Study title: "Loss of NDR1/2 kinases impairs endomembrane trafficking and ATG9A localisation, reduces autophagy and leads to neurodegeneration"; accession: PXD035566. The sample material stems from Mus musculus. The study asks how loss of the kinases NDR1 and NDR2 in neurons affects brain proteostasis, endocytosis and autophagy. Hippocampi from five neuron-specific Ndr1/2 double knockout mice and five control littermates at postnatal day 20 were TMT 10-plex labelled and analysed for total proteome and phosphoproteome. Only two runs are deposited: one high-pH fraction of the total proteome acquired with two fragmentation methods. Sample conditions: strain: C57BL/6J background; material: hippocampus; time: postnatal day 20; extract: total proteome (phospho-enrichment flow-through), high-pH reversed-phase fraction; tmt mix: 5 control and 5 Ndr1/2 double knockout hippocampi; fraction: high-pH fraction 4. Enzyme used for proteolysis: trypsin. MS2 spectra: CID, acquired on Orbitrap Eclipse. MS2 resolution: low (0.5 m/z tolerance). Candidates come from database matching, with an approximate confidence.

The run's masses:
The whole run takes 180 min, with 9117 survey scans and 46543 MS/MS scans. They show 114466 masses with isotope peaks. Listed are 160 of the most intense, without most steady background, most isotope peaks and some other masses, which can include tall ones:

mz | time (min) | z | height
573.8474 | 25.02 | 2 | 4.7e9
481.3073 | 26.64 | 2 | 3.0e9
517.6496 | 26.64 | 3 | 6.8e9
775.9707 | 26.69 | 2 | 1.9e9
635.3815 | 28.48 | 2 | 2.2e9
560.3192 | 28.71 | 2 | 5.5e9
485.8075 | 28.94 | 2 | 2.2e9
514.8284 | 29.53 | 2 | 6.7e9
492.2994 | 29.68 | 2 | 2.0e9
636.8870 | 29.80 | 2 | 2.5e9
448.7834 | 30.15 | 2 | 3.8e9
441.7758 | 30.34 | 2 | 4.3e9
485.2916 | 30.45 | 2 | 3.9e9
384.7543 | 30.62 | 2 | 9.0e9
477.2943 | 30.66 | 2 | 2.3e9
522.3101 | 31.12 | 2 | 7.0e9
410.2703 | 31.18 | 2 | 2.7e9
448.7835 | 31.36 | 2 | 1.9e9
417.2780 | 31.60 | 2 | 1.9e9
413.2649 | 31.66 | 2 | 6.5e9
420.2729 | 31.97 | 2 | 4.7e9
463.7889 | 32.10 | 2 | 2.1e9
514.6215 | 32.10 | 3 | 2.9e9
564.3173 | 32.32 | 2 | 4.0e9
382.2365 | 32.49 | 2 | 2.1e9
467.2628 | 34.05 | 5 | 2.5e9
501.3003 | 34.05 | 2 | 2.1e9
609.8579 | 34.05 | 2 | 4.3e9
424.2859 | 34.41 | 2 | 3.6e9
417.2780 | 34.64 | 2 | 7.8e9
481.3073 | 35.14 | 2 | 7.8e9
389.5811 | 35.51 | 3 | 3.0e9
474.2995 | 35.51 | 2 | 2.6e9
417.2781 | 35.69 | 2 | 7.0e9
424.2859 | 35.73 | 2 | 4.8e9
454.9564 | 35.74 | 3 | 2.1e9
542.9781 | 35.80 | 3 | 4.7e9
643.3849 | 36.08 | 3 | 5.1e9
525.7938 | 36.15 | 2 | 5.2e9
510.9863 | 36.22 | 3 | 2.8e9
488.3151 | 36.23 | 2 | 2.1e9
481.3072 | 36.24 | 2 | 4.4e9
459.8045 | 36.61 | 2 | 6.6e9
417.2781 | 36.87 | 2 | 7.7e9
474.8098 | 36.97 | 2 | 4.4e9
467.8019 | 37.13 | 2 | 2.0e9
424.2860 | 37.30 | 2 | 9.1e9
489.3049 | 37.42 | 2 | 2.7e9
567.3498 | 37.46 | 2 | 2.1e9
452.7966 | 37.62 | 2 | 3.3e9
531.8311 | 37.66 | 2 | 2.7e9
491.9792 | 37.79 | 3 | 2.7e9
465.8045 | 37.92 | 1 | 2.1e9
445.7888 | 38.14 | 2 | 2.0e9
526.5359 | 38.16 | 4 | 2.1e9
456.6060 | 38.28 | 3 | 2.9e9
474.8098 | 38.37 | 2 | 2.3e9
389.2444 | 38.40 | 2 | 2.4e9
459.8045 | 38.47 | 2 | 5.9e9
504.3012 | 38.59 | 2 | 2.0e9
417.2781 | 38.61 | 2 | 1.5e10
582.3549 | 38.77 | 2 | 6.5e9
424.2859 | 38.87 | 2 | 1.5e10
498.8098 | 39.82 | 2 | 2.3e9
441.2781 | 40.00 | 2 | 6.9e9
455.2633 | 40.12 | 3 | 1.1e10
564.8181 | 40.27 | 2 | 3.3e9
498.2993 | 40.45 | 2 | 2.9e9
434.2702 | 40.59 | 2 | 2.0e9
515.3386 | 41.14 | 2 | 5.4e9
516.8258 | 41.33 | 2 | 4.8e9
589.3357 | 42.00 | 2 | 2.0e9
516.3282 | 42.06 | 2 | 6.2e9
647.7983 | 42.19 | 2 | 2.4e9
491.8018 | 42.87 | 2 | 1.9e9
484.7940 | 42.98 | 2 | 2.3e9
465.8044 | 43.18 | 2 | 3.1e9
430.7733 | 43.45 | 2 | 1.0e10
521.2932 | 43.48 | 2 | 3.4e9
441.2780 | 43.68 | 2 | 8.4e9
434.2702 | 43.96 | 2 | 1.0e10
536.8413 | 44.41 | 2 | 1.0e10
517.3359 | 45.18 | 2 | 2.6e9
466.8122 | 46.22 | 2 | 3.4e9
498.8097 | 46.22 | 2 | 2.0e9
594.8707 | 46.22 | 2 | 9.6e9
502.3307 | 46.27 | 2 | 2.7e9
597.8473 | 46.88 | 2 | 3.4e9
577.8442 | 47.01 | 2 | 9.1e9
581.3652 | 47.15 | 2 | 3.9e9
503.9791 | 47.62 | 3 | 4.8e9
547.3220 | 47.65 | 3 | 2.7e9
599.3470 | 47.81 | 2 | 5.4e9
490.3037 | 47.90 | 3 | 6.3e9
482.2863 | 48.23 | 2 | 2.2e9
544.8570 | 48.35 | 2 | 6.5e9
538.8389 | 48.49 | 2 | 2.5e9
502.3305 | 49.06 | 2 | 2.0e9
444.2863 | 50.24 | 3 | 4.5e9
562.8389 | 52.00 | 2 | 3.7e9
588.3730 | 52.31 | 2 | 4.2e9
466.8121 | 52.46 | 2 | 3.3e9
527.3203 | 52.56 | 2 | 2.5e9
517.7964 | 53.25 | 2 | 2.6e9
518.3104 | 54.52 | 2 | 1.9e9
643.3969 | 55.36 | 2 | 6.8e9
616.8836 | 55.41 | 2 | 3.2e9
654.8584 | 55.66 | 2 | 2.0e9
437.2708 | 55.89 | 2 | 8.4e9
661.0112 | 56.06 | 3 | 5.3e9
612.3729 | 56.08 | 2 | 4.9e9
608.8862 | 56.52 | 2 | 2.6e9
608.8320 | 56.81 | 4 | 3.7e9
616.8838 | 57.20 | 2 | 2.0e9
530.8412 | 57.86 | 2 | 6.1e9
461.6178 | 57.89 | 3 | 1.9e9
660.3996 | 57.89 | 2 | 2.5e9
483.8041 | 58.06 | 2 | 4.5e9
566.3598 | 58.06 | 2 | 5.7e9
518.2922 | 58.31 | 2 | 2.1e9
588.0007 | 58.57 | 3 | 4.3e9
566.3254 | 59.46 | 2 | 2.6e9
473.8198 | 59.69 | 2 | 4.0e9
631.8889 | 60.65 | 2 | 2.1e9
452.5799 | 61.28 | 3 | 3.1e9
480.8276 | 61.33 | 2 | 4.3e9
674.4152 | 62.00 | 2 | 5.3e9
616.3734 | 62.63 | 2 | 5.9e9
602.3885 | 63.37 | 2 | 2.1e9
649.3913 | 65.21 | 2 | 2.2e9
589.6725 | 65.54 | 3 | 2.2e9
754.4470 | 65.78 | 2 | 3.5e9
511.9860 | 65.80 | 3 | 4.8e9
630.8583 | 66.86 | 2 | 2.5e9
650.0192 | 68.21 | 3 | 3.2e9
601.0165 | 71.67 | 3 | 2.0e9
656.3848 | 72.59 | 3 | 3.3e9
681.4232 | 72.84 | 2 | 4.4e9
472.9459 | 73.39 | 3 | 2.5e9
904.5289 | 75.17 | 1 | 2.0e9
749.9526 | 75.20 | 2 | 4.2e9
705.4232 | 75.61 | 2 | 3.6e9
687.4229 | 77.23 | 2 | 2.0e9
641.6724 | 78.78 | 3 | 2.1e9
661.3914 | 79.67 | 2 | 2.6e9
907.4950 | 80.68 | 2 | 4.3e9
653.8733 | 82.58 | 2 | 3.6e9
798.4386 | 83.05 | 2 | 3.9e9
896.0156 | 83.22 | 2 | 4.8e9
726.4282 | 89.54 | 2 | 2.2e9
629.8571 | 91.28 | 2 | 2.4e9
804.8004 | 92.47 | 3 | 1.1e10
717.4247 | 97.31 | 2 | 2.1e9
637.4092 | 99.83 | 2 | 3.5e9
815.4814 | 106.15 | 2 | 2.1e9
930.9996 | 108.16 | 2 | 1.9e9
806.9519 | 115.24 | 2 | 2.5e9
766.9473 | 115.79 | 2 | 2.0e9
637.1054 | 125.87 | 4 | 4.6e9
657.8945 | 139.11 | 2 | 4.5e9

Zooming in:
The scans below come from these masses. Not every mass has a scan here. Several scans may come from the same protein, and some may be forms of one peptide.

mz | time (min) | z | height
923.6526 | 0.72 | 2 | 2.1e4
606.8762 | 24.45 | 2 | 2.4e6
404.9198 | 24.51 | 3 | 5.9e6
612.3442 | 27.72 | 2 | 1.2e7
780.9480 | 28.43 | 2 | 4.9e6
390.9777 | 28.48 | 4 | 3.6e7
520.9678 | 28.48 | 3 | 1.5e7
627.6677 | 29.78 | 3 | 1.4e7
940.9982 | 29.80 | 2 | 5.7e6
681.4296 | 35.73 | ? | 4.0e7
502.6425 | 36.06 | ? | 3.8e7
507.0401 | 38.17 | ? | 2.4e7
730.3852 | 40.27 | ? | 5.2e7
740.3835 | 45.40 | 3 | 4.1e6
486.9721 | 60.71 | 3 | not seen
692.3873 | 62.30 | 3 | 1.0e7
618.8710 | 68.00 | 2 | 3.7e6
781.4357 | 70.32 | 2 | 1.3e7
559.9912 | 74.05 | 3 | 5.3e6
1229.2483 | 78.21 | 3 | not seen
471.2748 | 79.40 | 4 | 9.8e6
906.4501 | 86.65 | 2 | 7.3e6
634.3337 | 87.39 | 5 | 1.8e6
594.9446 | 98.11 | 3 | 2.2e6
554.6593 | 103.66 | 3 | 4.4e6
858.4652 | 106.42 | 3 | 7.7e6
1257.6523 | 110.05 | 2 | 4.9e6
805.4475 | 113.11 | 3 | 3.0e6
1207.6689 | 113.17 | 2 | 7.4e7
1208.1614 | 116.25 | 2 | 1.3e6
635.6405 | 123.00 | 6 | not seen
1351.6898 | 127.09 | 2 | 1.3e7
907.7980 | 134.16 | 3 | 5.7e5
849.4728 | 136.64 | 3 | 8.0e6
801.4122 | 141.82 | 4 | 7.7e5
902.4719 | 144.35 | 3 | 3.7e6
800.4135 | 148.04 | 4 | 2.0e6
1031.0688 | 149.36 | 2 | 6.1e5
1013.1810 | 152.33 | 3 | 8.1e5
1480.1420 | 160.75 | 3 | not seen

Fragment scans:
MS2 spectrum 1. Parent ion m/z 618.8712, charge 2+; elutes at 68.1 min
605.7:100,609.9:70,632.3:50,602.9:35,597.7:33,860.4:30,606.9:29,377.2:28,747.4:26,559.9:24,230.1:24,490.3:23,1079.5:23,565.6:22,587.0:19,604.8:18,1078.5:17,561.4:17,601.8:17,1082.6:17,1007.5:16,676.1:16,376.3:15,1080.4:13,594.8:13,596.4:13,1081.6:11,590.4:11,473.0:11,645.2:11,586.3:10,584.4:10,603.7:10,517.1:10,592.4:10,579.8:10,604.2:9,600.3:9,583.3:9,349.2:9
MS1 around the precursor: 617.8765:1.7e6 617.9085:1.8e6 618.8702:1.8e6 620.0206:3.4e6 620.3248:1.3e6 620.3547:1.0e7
Possible peptides:
1. [TMT6plex]-FIDAANK[TMT6plex] (prob. 80%)
2. [TMT6plex]-FIAANDK[TMT6plex] (prob. 20%)
Source protein: Ankyrin repeat and sterile alpha motif domain-containing protein 1B (Anks1b, Q8BIZ1), if the peptide is right
Annotation, assuming the first: 349.2 is a1, 376.3 is y1, 377.2 is b1, 490.3 is y2 or b2, 561.4 is y3, 609.9 is precursor-H2O++, 632.3 is y4, 747.4 is y5 or b5, 860.4 is y6

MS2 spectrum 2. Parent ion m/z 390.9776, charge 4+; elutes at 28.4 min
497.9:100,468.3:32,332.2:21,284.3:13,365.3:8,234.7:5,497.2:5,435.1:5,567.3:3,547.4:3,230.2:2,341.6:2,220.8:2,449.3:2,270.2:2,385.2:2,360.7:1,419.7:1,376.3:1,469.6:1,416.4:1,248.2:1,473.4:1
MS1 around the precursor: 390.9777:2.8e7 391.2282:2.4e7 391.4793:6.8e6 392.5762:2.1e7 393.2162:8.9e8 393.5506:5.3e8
Possible peptides:
1. [TMT6plex]-THVPYRDSK[TMT6plex] (prob. 95%)
Source protein: Kinesin heavy chain isoform 5C (Kif5c, P28738) (or a close relative)
Annotation: 234.7 is b2++, 284.3 is b3++, 332.2 is y6+++, 365.3 is y7+++, 468.3 is b2, 497.9 is y6++, 547.4 is y7++, 567.3 is b3

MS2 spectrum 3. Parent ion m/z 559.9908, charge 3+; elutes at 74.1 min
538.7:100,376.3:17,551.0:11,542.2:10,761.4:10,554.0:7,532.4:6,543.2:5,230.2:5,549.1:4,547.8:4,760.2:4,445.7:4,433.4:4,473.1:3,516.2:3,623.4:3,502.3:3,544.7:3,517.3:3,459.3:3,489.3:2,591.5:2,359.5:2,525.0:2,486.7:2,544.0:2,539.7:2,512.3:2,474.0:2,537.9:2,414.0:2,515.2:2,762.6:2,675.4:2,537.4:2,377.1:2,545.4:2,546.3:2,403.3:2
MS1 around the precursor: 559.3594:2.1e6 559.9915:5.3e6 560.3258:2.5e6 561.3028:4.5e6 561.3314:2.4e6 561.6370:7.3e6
Possible peptides:
1. [TMT6plex]-DRM[Oxidation]LEILEGK[TMT6plex] (prob. 98%)
Source protein: Eukaryotic translation initiation factor 4 gamma 2 (Eif4g2, Q62448)
Annotation: 376.3 is y1, 377.1 is y1 iso1, 433.4 is y2, 459.3 is y6++, 502.3 is b6++, 623.4 is b8++, 761.4 is b4, 762.6 is b4 iso1

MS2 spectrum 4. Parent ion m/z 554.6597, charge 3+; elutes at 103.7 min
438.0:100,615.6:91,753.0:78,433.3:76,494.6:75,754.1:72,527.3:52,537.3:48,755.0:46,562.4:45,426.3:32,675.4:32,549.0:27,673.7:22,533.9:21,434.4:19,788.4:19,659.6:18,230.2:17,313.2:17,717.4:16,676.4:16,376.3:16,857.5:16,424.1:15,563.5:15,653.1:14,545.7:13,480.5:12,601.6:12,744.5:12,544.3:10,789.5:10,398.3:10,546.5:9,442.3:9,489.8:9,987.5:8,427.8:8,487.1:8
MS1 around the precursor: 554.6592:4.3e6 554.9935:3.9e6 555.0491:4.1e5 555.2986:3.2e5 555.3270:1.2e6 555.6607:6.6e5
Against scan 3, the neutral mass is about 15.99 Da lighter. The peaks in common include that scan's y1 and y2. Moved by the same mass, divided by the ion's charge: scan 3's b6++ to 494.6, b8++ to 615.6.
Possible peptides:
1. [TMT6plex]-DRMLEILEGK[TMT6plex] (prob. 99%)
Source protein: Eukaryotic translation initiation factor 4 gamma 2 (Eif4g2, Q62448)
Annotation: 376.3 is y1, 433.3 is y2, 434.4 is y2 iso1, 438.0 is b5++, 494.6 is b6++, 544.3 is y3-H2O, 549.0 is precursor-H2O+++, 562.4 is y3, 563.5 is y3 iso1, 615.6 is b8++, 659.6 is y9++, 675.4 is y4, 676.4 is y4 iso1, 788.4 is y5, 789.5 is y5 iso1, 857.5 is b5-NH3, 987.5 is b6

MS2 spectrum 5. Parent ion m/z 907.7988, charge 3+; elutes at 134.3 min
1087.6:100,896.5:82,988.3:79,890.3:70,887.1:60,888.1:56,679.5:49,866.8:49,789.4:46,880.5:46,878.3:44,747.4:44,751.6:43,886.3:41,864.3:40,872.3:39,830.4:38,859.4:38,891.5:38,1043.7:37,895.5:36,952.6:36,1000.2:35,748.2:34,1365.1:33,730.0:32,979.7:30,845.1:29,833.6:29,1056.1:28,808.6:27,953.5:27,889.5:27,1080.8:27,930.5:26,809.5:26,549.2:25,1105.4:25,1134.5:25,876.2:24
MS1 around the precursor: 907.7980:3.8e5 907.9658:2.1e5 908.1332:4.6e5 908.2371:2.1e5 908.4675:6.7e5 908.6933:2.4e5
Possible peptides:
1. [TMT6plex]-NIAFNYILADHDDQDVVLFNR (prob. 90%)
Source protein: Ubiquitin carboxyl-terminal hydrolase 34 (Usp34, Q6ZQ93)
Annotation: 549.2 is y4, 679.5 is y11++, 747.4 is y6, 751.6 is b11++, 789.4 is b5, 866.8 is b13++, 930.5 is b14++, 952.6 is b6, 953.5 is b6 iso1, 988.3 is b15++, 1105.4 is y9, 1134.5 is b18-H2O++

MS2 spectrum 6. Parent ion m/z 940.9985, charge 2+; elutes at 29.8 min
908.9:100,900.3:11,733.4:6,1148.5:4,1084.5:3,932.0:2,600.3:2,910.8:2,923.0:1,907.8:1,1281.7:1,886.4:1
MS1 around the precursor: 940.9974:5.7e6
Possible peptides:
1. [TMT6plex]-QLESAQM[Oxidation]DSNRK[TMT6plex] (prob. 90%)
Source protein: Kinesin heavy chain isoform 5C (Kif5c, P28738)
Annotation: 600.3 is b3, 733.4 is y4, 886.4 is b6, 932.0 is precursor-H2O++, 1148.5 is b8

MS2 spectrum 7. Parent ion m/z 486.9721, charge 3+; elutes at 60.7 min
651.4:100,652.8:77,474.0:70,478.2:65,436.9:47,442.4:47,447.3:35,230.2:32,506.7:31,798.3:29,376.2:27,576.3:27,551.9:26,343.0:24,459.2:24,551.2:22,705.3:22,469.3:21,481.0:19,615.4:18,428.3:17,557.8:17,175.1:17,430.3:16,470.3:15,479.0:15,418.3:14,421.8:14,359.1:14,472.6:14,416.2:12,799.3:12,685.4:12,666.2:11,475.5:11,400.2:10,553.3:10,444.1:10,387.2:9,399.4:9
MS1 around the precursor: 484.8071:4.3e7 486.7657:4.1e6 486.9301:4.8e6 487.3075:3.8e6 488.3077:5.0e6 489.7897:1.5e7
Possible peptides:
1. [TMT6plex]-LRALAEEAK[TMT6plex] (prob. 99%)
Source protein: Plectin (Plec, Q9QXS1)
Annotation: 376.2 is y1, 442.4 is b6++, 447.3 is y2, 506.7 is b7++, 553.3 is b3-NH3, 576.3 is y3, 705.3 is y4

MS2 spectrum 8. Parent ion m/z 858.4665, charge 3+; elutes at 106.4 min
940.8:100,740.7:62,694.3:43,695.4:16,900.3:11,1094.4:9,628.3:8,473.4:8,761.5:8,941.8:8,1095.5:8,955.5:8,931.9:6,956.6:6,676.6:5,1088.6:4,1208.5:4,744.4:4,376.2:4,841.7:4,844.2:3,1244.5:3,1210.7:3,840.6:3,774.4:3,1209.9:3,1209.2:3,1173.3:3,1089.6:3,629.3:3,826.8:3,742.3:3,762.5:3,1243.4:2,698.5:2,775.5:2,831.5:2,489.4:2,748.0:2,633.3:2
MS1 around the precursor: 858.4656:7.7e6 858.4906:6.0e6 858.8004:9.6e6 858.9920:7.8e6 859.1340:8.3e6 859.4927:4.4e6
Possible peptides:
1. [TMT6plex]-SYVDPSTDERLSYTQLLK[TMT6plex] (prob. 90%)
Source protein: Plectin (Plec, Q9QXS1)
Annotation: 376.2 is y1, 489.4 is y2, 694.3 is b4, 695.4 is b4 iso1, 740.7 is y10++, 831.5 is y5, 940.8 is y14++, 1094.4 is b8, 1095.5 is b8 iso1

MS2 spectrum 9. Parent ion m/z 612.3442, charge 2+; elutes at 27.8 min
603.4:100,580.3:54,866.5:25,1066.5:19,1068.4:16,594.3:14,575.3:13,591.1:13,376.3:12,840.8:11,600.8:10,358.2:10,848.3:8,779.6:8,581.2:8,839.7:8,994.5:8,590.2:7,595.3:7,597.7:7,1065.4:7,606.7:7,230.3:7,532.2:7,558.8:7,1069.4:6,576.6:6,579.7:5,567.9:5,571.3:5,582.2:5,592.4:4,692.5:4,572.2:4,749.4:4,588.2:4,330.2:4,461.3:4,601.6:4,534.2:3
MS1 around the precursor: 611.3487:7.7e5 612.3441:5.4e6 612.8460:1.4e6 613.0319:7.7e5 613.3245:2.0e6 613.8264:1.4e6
Possible peptides:
1. [TMT6plex]-QSSC[Carbamidomethyl]GVK[TMT6plex] (prob. 99%)
Source protein: C2 domain-containing protein 5 (C2cd5, Q7TPS5)
Annotation: 330.2 is a1, 358.2 is b1, 376.3 is y1, 603.4 is precursor-H2O++, 749.4 is b5, 779.6 is y5, 848.3 is b6, 866.5 is y6

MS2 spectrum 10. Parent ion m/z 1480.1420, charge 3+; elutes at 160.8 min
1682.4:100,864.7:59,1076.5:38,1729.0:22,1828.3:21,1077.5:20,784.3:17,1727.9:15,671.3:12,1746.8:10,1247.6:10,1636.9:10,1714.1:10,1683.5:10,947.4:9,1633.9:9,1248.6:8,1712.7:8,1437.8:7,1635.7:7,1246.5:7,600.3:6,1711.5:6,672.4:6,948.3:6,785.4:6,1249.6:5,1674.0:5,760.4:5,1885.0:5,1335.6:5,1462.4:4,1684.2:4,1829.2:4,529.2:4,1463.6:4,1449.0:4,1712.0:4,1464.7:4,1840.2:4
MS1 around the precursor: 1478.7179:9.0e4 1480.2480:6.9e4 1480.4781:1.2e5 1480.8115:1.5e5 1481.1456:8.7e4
Possible peptides:
1. [TMT6plex]-AEVAAIYEPPQIGTQNSLELLEDPK[TMT6plex]AEVVDEIAAK[TMT6plex] (prob. 90%)
Source protein: Nuclear protein localization protein 4 homolog (Nploc4, P60670)
Annotation: 529.2 is b3, 600.3 is b4, 671.3 is b5, 672.4 is b5 iso1, 760.4 is y5, 784.3 is b6, 785.4 is b6 iso1, 864.7 is y12++, 947.4 is b7, 948.3 is b7 iso1, 1076.5 is b8, 1077.5 is b8 iso1, 1633.9 is y26++, 1682.4 is y27++, 1727.9 is y12, 1746.8 is y28++, 1828.3 is y29++, 1840.2 is b30++, 1885.0 is y30++

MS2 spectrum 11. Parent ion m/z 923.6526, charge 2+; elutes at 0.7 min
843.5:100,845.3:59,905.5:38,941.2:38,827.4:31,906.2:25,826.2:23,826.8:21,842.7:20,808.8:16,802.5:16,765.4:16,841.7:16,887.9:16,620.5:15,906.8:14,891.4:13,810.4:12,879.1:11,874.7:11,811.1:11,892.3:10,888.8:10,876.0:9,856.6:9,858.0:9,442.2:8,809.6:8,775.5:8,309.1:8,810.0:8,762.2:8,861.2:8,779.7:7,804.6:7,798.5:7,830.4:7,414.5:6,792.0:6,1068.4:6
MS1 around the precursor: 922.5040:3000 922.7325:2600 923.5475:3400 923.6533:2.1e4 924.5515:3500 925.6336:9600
Possible peptides: unknown

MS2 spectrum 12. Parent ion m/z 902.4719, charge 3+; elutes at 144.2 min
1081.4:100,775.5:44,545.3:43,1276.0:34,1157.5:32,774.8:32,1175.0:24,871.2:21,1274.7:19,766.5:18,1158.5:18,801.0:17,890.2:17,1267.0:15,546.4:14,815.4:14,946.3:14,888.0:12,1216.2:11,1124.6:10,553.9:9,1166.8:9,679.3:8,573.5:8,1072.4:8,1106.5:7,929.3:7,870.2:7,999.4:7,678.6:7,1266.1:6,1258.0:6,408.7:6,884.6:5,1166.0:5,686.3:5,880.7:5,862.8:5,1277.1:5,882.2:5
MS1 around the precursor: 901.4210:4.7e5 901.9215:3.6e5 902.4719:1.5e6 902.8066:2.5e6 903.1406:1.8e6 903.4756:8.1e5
Possible peptides:
1. [TMT6plex]-QTNLENLDQAFSVAERDLGVTR (prob. 90%)
Source protein: Plectin (Plec, Q9QXS1)
Annotation: 545.3 is y5, 546.4 is y5 iso1, 573.5 is b3, 686.3 is b4, 774.8 is y14++, 815.4 is b5, 929.3 is b6, 946.3 is y17++, 999.4 is y9-NH3, 1081.4 is b17++, 1157.5 is b8, 1158.5 is b8 iso1, 1175.0 is y21++, 1266.1 is b21++

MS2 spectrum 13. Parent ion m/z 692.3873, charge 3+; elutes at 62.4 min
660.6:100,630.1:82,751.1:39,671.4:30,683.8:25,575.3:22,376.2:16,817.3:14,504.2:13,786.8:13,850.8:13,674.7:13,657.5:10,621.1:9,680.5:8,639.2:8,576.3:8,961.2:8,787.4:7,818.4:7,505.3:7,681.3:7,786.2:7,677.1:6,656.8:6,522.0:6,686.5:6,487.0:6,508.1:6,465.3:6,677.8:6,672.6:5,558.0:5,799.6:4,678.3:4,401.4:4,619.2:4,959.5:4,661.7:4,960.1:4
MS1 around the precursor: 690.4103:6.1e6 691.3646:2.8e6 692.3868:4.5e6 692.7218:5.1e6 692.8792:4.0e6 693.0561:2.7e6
Possible peptides:
1. [TMT6plex]-TRANEQLTDELAQK[TMT6plex] (prob. 99%)
Source protein: Kinesin heavy chain isoform 5C (Kif5c, P28738)
Annotation: 376.2 is y1, 401.4 is b5++, 465.3 is b6++, 504.2 is y2, 522.0 is b7++, 575.3 is y3, 576.3 is y3 iso1, 621.1 is b9-H2O++ or b9-NH3++, 630.1 is b9++, 671.4 is y4-NH3, 672.6 is y4-NH3 iso1, 751.1 is b11++, 786.8 is b12++, 817.3 is y5, 818.4 is y5 iso1, 850.8 is b13++

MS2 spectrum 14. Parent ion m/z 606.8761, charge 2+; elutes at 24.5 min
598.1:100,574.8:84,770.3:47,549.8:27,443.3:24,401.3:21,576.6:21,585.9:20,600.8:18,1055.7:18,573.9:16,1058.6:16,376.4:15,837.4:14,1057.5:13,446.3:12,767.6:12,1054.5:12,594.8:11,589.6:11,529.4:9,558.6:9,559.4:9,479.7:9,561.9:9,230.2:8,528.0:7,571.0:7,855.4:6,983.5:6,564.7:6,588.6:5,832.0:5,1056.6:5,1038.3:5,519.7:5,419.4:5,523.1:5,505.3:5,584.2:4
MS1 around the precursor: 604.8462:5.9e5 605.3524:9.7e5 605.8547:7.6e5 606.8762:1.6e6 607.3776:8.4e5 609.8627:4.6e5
Possible peptides:
1. [TMT6plex]-GRPPAEK[TMT6plex] (prob. 95%)
Source protein: SWI/SNF-related matrix-associated actin-dependent regulator of chromatin subfamily A member 4 (Smarca4, Q3TKT4) (or a close relative)
Annotation: 376.4 is y1, 419.4 is b6++, 443.3 is b2, 505.3 is y2, 523.1 is b3-NH3, 598.1 is precursor-H2O++, 770.3 is y5, 837.4 is b6

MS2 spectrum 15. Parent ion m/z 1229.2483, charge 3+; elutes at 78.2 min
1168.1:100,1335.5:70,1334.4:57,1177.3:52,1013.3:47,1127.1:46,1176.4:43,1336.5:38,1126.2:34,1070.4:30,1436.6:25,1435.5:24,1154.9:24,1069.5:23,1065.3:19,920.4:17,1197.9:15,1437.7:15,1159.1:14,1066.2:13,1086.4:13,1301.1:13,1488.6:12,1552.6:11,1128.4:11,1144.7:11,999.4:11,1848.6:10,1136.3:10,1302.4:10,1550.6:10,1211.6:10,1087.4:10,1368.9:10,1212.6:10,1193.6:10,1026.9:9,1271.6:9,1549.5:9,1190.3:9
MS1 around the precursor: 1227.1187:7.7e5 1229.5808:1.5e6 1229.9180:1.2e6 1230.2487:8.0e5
Possible peptides:
1. [TMT6plex]-LQLGTSQEGQGQTGSHGELLTPTAGGPAAGC[Carbamidomethyl]C[Carbamidomethyl]C[Carbamidomethyl]R (prob. 90%)
Source protein: Calcium/calmodulin-dependent protein kinase type 1 (Camk1, Q91YS8)
Annotation: 1013.3 is b18++, 1065.3 is y10, 1066.2 is y10 iso1, 1069.5 is b19++ or b8-NH3, 1086.4 is b8, 1087.4 is b8 iso1, 1126.2 is b20++, 1136.3 is y11, 1176.4 is b21++, 1271.6 is b10, 1334.4 is y13, 1435.5 is y14, 1436.6 is y14 iso1

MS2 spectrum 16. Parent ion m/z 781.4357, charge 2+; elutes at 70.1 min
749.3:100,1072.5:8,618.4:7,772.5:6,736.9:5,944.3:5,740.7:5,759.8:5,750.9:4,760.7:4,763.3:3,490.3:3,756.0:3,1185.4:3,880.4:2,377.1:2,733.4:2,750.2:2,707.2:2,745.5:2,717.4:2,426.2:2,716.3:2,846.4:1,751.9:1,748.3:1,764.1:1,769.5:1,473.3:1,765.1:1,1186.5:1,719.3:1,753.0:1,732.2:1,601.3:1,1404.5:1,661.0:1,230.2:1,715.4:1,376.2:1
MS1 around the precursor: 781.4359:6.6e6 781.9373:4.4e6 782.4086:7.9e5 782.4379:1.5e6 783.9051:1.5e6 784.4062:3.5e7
Possible peptides:
1. [TMT6plex]-M[Oxidation]LPEIDQNK[TMT6plex] (prob. 99%)
Source protein: Eukaryotic translation initiation factor 4 gamma 2 (Eif4g2, Q62448)
Annotation: 376.2 is y1, 377.1 is b1, 618.4 is y3, 733.4 is y4, 772.5 is precursor-H2O++, 944.3 is b6

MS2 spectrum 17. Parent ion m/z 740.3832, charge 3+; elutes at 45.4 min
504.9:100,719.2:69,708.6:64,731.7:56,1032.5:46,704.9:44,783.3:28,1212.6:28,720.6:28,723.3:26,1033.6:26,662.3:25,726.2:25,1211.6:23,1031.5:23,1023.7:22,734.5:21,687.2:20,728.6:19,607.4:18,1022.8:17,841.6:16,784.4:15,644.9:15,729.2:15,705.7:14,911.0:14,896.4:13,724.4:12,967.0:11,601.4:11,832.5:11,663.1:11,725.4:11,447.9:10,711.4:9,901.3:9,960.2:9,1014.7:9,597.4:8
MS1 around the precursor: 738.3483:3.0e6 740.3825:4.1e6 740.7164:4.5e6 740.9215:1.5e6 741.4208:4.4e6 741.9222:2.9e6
Possible peptides:
1. [TMT6plex]-AGSRYEDSNNLGTSHLLR (prob. 99%)
Source protein: Cytochrome b-c1 complex subunit 2, mitochondrial (Uqcrc2, Q9DB77)
Annotation: 504.9 is b7++, 601.4 is b4, 607.4 is y5-H2O or b15+++, 662.3 is b10++, 719.2 is b11++, 726.2 is y6, 728.6 is y13++, 734.5 is precursor-H2O+++, 783.3 is y7, 784.4 is y7 iso1, 832.5 is b14-H2O++, 841.6 is b14++, 896.4 is y8, 960.2 is y17++, 1022.8 is b17++, 1211.6 is y11

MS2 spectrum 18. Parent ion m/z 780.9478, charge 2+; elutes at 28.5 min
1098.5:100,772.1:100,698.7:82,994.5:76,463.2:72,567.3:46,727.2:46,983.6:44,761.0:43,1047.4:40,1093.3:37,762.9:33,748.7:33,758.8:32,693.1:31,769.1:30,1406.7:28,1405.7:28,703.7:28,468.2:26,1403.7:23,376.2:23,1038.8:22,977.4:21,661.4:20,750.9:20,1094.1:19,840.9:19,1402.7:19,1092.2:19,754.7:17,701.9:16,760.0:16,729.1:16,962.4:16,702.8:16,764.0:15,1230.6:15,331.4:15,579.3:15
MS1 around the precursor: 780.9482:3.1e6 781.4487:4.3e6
Possible peptides:
1. [TMT6plex]-THVPYRDSK[TMT6plex] (prob. 99%)
Source protein: Kinesin heavy chain isoform 5C (Kif5c, P28738) (or a close relative)
Annotation: 376.2 is y1, 463.2 is y2, 468.2 is b2, 567.3 is b3, 772.1 is precursor-H2O++, 977.4 is y6-NH3, 983.6 is b6, 994.5 is y6, 1098.5 is b7, 1230.6 is y8

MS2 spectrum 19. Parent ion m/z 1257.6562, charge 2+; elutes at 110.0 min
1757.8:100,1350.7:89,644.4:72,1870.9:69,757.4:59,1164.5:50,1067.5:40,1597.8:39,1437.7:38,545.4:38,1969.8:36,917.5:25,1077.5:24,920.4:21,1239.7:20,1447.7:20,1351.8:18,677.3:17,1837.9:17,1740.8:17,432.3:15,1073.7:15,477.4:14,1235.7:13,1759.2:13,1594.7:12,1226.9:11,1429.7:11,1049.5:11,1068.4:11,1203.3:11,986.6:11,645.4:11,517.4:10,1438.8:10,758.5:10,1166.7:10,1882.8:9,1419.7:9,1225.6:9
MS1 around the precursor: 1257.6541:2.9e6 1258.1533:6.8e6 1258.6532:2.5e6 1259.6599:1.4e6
Possible peptides:
1. [TMT6plex]-TTIVIC[Carbamidomethyl]C[Carbamidomethyl]SPSVFNEAETK[TMT6plex] (prob. 99%)
Source protein: Kinesin heavy chain isoform 5C (Kif5c, P28738)
Annotation: 432.3 is b2, 477.4 is y2, 517.4 is a3, 545.4 is b3, 644.4 is b4, 645.4 is b4 iso1, 677.3 is y4, 757.4 is b5, 758.5 is b5 iso1, 917.5 is b6, 920.4 is y6, 1049.5 is y7-H2O or a7, 1067.5 is y7, 1068.4 is y7 iso1, 1077.5 is b7, 1164.5 is b8, 1166.7 is y8, 1235.7 is y9-H2O, 1350.7 is y10, 1351.8 is y10 iso1, 1419.7 is y11-H2O or a11, 1429.7 is b11-H2O, 1437.7 is y11, 1438.8 is y11 iso1, 1447.7 is b11, 1594.7 is b12, 1597.8 is y12, 1740.8 is y13-NH3, 1757.8 is y13, 1837.9 is b14, 1870.9 is y14, 1969.8 is y15

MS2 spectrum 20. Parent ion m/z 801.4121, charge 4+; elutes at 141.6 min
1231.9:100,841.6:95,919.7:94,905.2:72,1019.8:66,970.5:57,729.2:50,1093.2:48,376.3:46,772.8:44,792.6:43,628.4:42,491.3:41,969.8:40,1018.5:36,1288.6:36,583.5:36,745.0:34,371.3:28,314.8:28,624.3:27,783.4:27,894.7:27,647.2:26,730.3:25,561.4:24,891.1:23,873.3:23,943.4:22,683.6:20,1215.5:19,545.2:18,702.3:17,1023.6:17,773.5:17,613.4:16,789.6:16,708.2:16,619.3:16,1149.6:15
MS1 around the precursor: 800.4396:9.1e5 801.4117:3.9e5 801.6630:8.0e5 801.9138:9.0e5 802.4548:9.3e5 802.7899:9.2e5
Possible peptides:
1. [TMT6plex]-SVEGW[Trp->Kynurenin]ILFVTGVHEEATEEDIHDK[TMT6plex] (prob. 85%)
2. something unlisted (prob. 15%)
Source protein: RNA-binding protein 8A (Rbm8a, Q9CWZ3)
Annotation: 314.8 is y3++, 371.3 is y4++, 376.3 is y1, 491.3 is y2, 545.2 is b3, 561.4 is y12+++, 613.4 is y14+++, 628.4 is y3, 647.2 is y15+++, 683.6 is b10++, 708.2 is y10++, 729.2 is y17+++, 772.8 is y11++, 841.6 is y12++, 891.1 is y13++, 894.7 is b14++, 905.2 is b22+++ or b6, 919.7 is y14++, 943.4 is b23+++, 969.8 is y15++, 1018.5 is b7, 1019.8 is y16++, 1093.2 is y17++, 1149.6 is y18++, 1215.5 is y8, 1231.9 is b20++, 1288.6 is b21++

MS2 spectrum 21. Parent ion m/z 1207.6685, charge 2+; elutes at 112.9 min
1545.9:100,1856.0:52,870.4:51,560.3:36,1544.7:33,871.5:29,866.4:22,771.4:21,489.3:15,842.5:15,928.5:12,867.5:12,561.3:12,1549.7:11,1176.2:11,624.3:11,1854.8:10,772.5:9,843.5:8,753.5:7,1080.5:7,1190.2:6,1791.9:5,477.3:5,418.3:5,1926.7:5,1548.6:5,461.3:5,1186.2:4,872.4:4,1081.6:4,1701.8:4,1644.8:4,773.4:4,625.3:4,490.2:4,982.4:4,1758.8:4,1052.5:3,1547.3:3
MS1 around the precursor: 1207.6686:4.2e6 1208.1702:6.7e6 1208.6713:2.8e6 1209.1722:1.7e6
Possible peptides:
1. [TMT6plex]-TSAAPGGVPLQPQDLEFTK[TMT6plex] (prob. 99%)
Source protein: Cytochrome b-c1 complex subunit 2, mitochondrial (Uqcrc2, Q9DB77)
Annotation: 418.3 is b2, 461.3 is a3, 477.3 is y2, 489.3 is b3, 490.2 is b3 iso1, 560.3 is b4, 561.3 is b4 iso1, 624.3 is y3, 625.3 is y3 iso1, 771.4 is b7, 772.5 is b7 iso1, 842.5 is a8, 866.4 is y5, 867.5 is y5 iso1, 870.4 is b8, 871.5 is b8 iso1, 928.5 is y15++, 1052.5 is a10, 1080.5 is b10, 1081.6 is b10 iso1, 1544.7 is y11, 1548.6 is b14, 1644.8 is b15-NH3, 1854.8 is y15

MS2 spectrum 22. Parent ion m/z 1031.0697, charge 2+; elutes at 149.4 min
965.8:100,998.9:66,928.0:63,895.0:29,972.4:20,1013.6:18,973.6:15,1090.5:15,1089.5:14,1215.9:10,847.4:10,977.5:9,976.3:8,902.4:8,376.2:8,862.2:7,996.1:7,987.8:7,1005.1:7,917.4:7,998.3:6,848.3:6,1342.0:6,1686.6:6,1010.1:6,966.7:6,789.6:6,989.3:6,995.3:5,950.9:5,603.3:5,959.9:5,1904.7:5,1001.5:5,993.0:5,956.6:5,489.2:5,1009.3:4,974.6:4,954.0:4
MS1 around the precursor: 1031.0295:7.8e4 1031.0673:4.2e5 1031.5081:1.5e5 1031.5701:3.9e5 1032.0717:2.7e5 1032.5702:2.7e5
Possible peptides:
1. [TMT6plex]-LMEEDELPSWIIK[TMT6plex] (prob. 90%)
Source protein: SWI/SNF-related matrix-associated actin-dependent regulator of chromatin subfamily A member 4 (Smarca4, Q3TKT4) (or a close relative)
Annotation: 376.2 is y1, 489.2 is y2, 603.3 is b3, 847.4 is b5, 848.3 is b5 iso1, 972.4 is y6, 973.6 is y6 iso1, 976.3 is b6, 1089.5 is b7

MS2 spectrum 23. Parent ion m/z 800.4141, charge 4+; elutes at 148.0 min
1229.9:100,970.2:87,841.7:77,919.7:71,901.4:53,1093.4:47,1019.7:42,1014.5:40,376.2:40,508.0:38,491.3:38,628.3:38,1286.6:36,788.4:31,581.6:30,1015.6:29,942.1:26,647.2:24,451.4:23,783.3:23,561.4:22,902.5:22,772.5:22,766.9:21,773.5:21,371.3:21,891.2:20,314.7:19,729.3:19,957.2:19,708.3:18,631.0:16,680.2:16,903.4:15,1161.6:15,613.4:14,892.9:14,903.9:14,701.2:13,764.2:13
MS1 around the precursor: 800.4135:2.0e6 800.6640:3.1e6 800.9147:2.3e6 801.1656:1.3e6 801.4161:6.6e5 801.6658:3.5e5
Compared with scan 20, this peptide measures about 3.99 Da lighter. Shared peaks include that scan's y13++, y14++, y14+++, y15++, y15+++, y16++, y17++ and y17+++. Moved by the same mass, divided by the ion's charge: that scan's b7 to 1014.5, b14++ to 892.9, b20++ to 1229.9, b23+++ to 942.1.
Possible peptides:
1. [TMT6plex]-SVEGWILFVTGVHEEATEEDIHDK[TMT6plex] (prob. 99%)
Source protein: RNA-binding protein 8A (Rbm8a, Q9CWZ3)
Annotation: 314.7 is y3++, 371.3 is y4++, 376.2 is y1, 451.4 is b6++, 491.3 is y2, 508.0 is b7++, 561.4 is y12+++, 613.4 is y14+++, 628.3 is y3, 631.0 is b9++, 647.2 is y15+++, 680.2 is y16+++, 708.3 is y10++, 729.3 is y17+++, 766.9 is y18+++, 788.4 is b5, 841.7 is y12++, 891.2 is y13++, 892.9 is b14++, 901.4 is b6, 902.5 is b6 iso1, 919.7 is y14++, 942.1 is b23+++, 957.2 is b15++, 970.2 is y15++, 1014.5 is b7, 1015.6 is b7 iso1, 1019.7 is y16++, 1093.4 is y17++, 1161.6 is b8, 1229.9 is b20++, 1286.6 is y9

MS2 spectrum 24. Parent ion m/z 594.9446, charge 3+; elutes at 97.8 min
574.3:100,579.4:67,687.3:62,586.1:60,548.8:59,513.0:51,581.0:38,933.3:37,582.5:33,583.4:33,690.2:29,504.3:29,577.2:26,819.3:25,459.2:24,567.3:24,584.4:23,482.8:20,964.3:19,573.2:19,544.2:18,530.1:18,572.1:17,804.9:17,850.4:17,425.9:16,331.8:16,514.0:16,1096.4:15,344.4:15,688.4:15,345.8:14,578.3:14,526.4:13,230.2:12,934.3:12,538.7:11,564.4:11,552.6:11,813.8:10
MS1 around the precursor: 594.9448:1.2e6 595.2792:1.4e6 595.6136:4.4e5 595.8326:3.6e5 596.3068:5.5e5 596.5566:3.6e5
Possible peptides:
1. [TMT6plex]-NC[Carbamidomethyl]WQ[Deamidated]NYLDFHR (prob. 95%)
Source protein: Cytochrome c oxidase subunit 6B1 (Cox6b1, P56391)
Annotation: 230.2 is y3++, 344.4 is y5++, 425.9 is y6++, 459.2 is y3, 482.8 is y7++, 504.3 is b2, 548.8 is b6++, 574.3 is y4, 687.3 is y5, 688.4 is y5 iso1, 690.2 is b3, 804.9 is b10++, 819.3 is b4, 850.4 is y6, 933.3 is b5, 934.3 is b5 iso1, 964.3 is y7, 1096.4 is b6

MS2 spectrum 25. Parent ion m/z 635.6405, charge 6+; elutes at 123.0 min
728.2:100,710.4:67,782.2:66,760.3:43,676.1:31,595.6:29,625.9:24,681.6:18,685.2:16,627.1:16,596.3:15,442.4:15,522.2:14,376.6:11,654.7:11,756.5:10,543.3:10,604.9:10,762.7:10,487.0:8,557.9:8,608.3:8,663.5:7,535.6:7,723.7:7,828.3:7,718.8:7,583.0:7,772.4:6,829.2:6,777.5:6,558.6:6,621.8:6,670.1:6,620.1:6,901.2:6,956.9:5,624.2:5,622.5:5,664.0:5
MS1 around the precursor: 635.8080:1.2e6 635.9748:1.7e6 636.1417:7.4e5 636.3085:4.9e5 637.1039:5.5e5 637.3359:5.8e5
Possible peptides:
1. [TMT6plex]-EYYSEADASHC[Carbamidomethyl]IQQILESVNHC[Carbamidomethyl]HLNGIVHR (prob. 90%)
Source protein: Calcium/calmodulin-dependent protein kinase type II subunit delta (Camk2d, Q6PHZ2)
Annotation: 487.0 is b6++, 522.2 is b2, 621.8 is y10++, 676.1 is y17+++, 685.2 is b3, 756.5 is y19+++, 772.4 is b4, 828.3 is b12++, 901.2 is b5

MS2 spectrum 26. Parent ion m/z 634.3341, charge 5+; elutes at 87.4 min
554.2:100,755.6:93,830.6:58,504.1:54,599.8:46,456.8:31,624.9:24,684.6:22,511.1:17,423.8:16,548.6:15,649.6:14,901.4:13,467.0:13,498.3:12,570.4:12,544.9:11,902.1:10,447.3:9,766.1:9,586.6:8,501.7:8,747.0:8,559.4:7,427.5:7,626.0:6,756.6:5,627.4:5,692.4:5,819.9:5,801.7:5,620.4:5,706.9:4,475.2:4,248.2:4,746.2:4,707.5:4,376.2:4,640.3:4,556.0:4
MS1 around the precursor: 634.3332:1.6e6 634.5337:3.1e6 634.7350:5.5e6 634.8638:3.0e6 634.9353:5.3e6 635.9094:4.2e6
Possible peptides: no peptide assigned

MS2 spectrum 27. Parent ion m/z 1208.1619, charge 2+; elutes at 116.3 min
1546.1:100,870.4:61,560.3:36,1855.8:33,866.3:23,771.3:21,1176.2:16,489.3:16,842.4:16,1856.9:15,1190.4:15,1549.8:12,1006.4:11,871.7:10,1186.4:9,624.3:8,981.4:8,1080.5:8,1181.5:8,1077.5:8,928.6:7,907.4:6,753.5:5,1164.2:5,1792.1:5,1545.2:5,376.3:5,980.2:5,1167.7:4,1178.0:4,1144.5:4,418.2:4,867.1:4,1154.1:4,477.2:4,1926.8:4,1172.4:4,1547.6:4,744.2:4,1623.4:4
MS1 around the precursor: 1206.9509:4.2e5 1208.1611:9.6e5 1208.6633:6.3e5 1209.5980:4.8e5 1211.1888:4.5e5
Relative to scan 21, the neutral mass is about 0.99 Da heavier. Recurring here: scan 21's b4, b7, b8, b10, y2, y3, y5 and y15++.
Possible peptides:
1. [TMT6plex]-TSAAPGGVPLQPQ[Deamidated]DLEFTK[TMT6plex] (prob. 70%)
2. [TMT6plex]-TSAAPGGVPLQ[Deamidated]PQDLEFTK[TMT6plex] (prob. 25%)
Source protein: Cytochrome b-c1 complex subunit 2, mitochondrial (Uqcrc2, Q9DB77)
Annotation, assuming the first: 376.3 is y1, 418.2 is b2, 477.2 is y2, 489.3 is b3, 560.3 is b4, 624.3 is y3, 771.3 is b7, 842.4 is a8, 866.3 is y5, 870.4 is b8, 928.6 is y15++, 981.4 is y6, 1080.5 is b10, 1190.4 is y8-NH3 or b11-H2O, 1546.1 is y11, 1549.8 is b14, 1792.1 is b16, 1855.8 is y15, 1856.9 is y15 iso1

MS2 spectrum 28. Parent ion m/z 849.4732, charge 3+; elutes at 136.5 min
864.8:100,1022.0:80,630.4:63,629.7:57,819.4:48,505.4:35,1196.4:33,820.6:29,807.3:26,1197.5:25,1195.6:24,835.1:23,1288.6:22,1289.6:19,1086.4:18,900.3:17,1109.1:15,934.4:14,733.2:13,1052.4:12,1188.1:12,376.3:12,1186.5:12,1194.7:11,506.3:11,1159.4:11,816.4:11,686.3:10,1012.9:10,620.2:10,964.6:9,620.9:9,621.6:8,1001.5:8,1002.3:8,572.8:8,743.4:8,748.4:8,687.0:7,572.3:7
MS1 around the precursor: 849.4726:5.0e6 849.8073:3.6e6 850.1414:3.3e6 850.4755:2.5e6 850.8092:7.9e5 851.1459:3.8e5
Possible peptides:
1. [TMT6plex]-TITVTRLEDLLQDAQDEK[TMT6plex] (prob. 99%)
Source protein: Plectin (Plec, Q9QXS1)
Annotation: 376.3 is y1, 505.4 is y2, 506.3 is y2 iso1, 572.8 is b8++, 620.2 is y3, 620.9 is b9-H2O++, 629.7 is b9++, 686.3 is b10++, 743.4 is b11++, 748.4 is y4, 807.3 is b12++, 819.4 is y5, 864.8 is b13++, 900.3 is b14++, 934.4 is y6, 1001.5 is y15++, 1022.0 is b16++, 1052.4 is y16++, 1086.4 is b17++, 1109.1 is y17++, 1288.6 is y9, 1289.6 is y9 iso1

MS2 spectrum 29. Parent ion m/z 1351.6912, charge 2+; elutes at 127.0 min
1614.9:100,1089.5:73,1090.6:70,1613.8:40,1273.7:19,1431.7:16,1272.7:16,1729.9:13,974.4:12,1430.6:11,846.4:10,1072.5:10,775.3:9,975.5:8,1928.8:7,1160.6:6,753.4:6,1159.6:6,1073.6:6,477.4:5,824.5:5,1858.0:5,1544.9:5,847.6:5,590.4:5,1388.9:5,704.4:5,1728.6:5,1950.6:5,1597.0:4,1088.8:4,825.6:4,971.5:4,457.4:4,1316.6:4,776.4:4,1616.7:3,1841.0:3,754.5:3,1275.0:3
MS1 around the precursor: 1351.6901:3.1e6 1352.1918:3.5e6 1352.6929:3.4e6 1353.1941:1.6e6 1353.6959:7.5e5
Possible peptides:
1. [TMT6plex]-NISC[Carbamidomethyl]AAQDPEDLSTFAYITK[TMT6plex] (prob. 99%)
Source protein: Ankyrin repeat and sterile alpha motif domain-containing protein 1B (Anks1b, Q8BIZ1)
Annotation: 457.4 is b2, 477.4 is y2, 590.4 is y3, 704.4 is b4, 753.4 is y4, 754.5 is y4 iso1, 775.3 is b5, 776.4 is b5 iso1, 824.5 is y5, 846.4 is b6, 847.6 is b6 iso1, 971.5 is y6, 974.4 is b7, 975.5 is b7 iso1, 1072.5 is y7 or b8-NH3, 1089.5 is b8, 1159.6 is y8, 1272.7 is y9, 1430.6 is b11, 1613.8 is y12

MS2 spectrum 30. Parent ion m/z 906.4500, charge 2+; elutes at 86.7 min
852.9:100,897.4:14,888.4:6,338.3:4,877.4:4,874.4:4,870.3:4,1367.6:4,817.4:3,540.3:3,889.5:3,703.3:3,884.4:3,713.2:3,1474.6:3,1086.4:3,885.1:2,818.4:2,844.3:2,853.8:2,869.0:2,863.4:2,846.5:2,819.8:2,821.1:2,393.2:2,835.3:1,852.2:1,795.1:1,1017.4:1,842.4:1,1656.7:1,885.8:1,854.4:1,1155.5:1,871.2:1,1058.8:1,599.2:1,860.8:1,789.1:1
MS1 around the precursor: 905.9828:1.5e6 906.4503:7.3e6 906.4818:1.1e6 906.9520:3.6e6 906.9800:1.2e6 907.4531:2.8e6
Possible peptides:
1. [TMT6plex]-NALANPLYC[Carbamidomethyl]P[Oxidation]DYR (prob. 40%)
2. something unlisted (prob. 60%)
Source protein: Cytochrome b-c1 complex subunit 2, mitochondrial (Uqcrc2, Q9DB77), if the peptide is right
Annotation: 338.3 is y2, 713.2 is b5, 897.4 is precursor-H2O++, 1086.4 is b8, 1474.6 is b11

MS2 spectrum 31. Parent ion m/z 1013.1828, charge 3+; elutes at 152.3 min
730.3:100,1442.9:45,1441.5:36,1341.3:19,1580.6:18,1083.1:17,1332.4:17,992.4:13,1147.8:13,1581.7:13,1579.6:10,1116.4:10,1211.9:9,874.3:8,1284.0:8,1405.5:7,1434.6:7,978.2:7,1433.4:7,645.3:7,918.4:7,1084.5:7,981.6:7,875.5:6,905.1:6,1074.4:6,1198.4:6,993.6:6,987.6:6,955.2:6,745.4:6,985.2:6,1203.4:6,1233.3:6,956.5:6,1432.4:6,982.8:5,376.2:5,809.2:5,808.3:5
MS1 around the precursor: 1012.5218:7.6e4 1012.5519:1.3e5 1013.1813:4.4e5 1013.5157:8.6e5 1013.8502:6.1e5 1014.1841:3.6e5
Possible peptides:
1. [TMT6plex]-ENTAYFQFFSDVREAEEQLQK[TMT6plex] (prob. 99%)
Source protein: Plectin (Plec, Q9QXS1)
Annotation: 376.2 is y1, 645.3 is b4, 730.3 is y10++, 745.4 is y4, 808.3 is b5, 874.3 is y5, 955.2 is b6, 978.2 is y14++, 985.2 is y6-H2O, 1074.4 is y7, 1203.4 is y8, 1579.6 is b11

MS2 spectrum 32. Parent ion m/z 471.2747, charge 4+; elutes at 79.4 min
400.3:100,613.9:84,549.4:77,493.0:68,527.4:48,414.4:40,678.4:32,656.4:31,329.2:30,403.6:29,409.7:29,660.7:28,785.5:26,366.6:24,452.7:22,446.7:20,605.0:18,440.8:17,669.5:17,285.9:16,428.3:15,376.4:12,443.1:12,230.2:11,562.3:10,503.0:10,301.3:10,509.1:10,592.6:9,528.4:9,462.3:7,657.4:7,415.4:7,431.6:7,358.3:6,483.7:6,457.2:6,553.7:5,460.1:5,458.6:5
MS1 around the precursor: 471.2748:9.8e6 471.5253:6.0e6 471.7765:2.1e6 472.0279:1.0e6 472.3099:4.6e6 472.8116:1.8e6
Possible peptides:
1. [TMT6plex]-ALLEEIERHGEK[TMT6plex] (prob. 99%)
Source protein: Plectin (Plec, Q9QXS1)
Annotation: 301.3 is b1, 358.3 is y1-H2O, 366.6 is y7+++, 376.4 is y1, 409.7 is y8+++, 414.4 is b2, 415.4 is b2 iso1, 428.3 is y5++, 440.8 is b6-H2O++, 452.7 is y9+++, 483.7 is y6-H2O++, 493.0 is y6++, 503.0 is b11+++, 527.4 is b3, 528.4 is b3 iso1, 549.4 is y7++, 562.3 is y3, 592.6 is b8++, 605.0 is y8-H2O++, 613.9 is y8++, 656.4 is b4, 657.4 is b4 iso1, 660.7 is b9++, 669.5 is y9-H2O++, 678.4 is y9++, 785.5 is b5

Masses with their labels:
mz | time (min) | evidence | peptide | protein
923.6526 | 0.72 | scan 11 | not assigned | -
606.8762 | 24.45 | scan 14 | [TMT6plex]-GRPPAEK[TMT6plex] | Smarca4 (or a close relative)
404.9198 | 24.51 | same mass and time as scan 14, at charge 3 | [TMT6plex]-GRPPAEK[TMT6plex] | Smarca4 (or a close relative)
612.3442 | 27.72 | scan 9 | [TMT6plex]-QSSC[Carbamidomethyl]GVK[TMT6plex] | C2cd5
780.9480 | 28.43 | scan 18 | [TMT6plex]-THVPYRDSK[TMT6plex] | Kif5c (or a close relative)
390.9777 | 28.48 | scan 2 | [TMT6plex]-THVPYRDSK[TMT6plex] | Kif5c (or a close relative)
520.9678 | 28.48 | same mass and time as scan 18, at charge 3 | [TMT6plex]-THVPYRDSK[TMT6plex] | Kif5c (or a close relative)
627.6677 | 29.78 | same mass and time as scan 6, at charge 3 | [TMT6plex]-QLESAQM[Oxidation]DSNRK[TMT6plex] | Kif5c
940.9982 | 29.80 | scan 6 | [TMT6plex]-QLESAQM[Oxidation]DSNRK[TMT6plex] | Kif5c
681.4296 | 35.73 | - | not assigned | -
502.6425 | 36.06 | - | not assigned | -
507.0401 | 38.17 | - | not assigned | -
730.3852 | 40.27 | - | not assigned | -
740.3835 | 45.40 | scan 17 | [TMT6plex]-AGSRYEDSNNLGTSHLLR | Uqcrc2
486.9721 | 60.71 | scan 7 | [TMT6plex]-LRALAEEAK[TMT6plex] | Plec
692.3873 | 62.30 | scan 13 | [TMT6plex]-TRANEQLTDELAQK[TMT6plex] | Kif5c
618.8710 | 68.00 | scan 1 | [TMT6plex]-FIDAANK[TMT6plex] (uncertain) | Anks1b, if the peptide is right
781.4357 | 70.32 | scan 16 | [TMT6plex]-M[Oxidation]LPEIDQNK[TMT6plex] | Eif4g2
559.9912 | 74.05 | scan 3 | [TMT6plex]-DRM[Oxidation]LEILEGK[TMT6plex] | Eif4g2
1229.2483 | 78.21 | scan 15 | [TMT6plex]-LQLGTSQEGQGQTGSHGELLTPTAGGPAAGC[Carbamidomethyl]C[Carbamidomethyl]C[Carbamidomethyl]R | Camk1
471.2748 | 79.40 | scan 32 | [TMT6plex]-ALLEEIERHGEK[TMT6plex] | Plec
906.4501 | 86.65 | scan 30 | [TMT6plex]-NALANPLYC[Carbamidomethyl]P[Oxidation]DYR (only a guess) | Uqcrc2, if the peptide is right
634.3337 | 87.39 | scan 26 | not assigned | -
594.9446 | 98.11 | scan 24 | [TMT6plex]-NC[Carbamidomethyl]WQ[Deamidated]NYLDFHR | Cox6b1
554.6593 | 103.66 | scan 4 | [TMT6plex]-DRMLEILEGK[TMT6plex] | Eif4g2
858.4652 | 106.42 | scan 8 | [TMT6plex]-SYVDPSTDERLSYTQLLK[TMT6plex] | Plec
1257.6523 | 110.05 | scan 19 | [TMT6plex]-TTIVIC[Carbamidomethyl]C[Carbamidomethyl]SPSVFNEAETK[TMT6plex] | Kif5c
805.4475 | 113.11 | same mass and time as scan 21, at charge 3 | [TMT6plex]-TSAAPGGVPLQPQDLEFTK[TMT6plex] | Uqcrc2
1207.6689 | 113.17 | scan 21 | [TMT6plex]-TSAAPGGVPLQPQDLEFTK[TMT6plex] | Uqcrc2
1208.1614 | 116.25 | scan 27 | [TMT6plex]-TSAAPGGVPLQPQ[Deamidated]DLEFTK[TMT6plex] (site uncertain) | Uqcrc2
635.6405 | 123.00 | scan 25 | [TMT6plex]-EYYSEADASHC[Carbamidomethyl]IQQILESVNHC[Carbamidomethyl]HLNGIVHR | Camk2d
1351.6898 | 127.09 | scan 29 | [TMT6plex]-NISC[Carbamidomethyl]AAQDPEDLSTFAYITK[TMT6plex] | Anks1b
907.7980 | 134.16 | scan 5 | [TMT6plex]-NIAFNYILADHDDQDVVLFNR | Usp34
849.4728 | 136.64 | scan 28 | [TMT6plex]-TITVTRLEDLLQDAQDEK[TMT6plex] | Plec
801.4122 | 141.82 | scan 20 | [TMT6plex]-SVEGW[Trp->Kynurenin]ILFVTGVHEEATEEDIHDK[TMT6plex] | Rbm8a
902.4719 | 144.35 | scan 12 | [TMT6plex]-QTNLENLDQAFSVAERDLGVTR | Plec
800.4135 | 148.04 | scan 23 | [TMT6plex]-SVEGWILFVTGVHEEATEEDIHDK[TMT6plex] | Rbm8a
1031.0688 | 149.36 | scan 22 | [TMT6plex]-LMEEDELPSWIIK[TMT6plex] | Smarca4 (or a close relative)
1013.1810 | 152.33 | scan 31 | [TMT6plex]-ENTAYFQFFSDVREAEEQLQK[TMT6plex] | Plec
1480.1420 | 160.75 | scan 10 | [TMT6plex]-AEVAAIYEPPQIGTQNSLELLEDPK[TMT6plex]AEVVDEIAAK[TMT6plex] | Nploc4

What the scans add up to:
- Scans 2, 6, 13, 18 and 19: 4 peptides of Kinesin heavy chain isoform 5C (Kif5c, P28738). These scans cover residues 275-283, 298-315, 508-521 and 606-617 of its 956 residues. 1 of the peptides could also come from a close relative.
- Scans 3, 4 and 16: 2 peptides of Eukaryotic translation initiation factor 4 gamma 2 (Eif4g2, Q62448). These scans cover residues 703-721 of its 906 residues.
- Scans 7, 8, 12, 28, 31 and 32: 6 peptides of Plectin (Plec, Q9QXS1). These scans cover residues 361-382, 865-885, 899-916, 1398-1409, 1951-1959 and 3989-4006 of its 4691 residues.
- Scans 14 and 22: 2 peptides of SWI/SNF-related matrix-associated actin-dependent regulator of chromatin subfamily A member 4 (Smarca4, Q3TKT4). These scans cover residues 1304-1316 and 1411-1417 of its 1613 residues. Each could also come from a close relative.
- Scans 17, 21 and 27: 2 peptides of Cytochrome b-c1 complex subunit 2, mitochondrial (Uqcrc2, Q9DB77). These scans cover residues 24-42 and 67-84 of its 453 residues. Scan 30 may belong here too.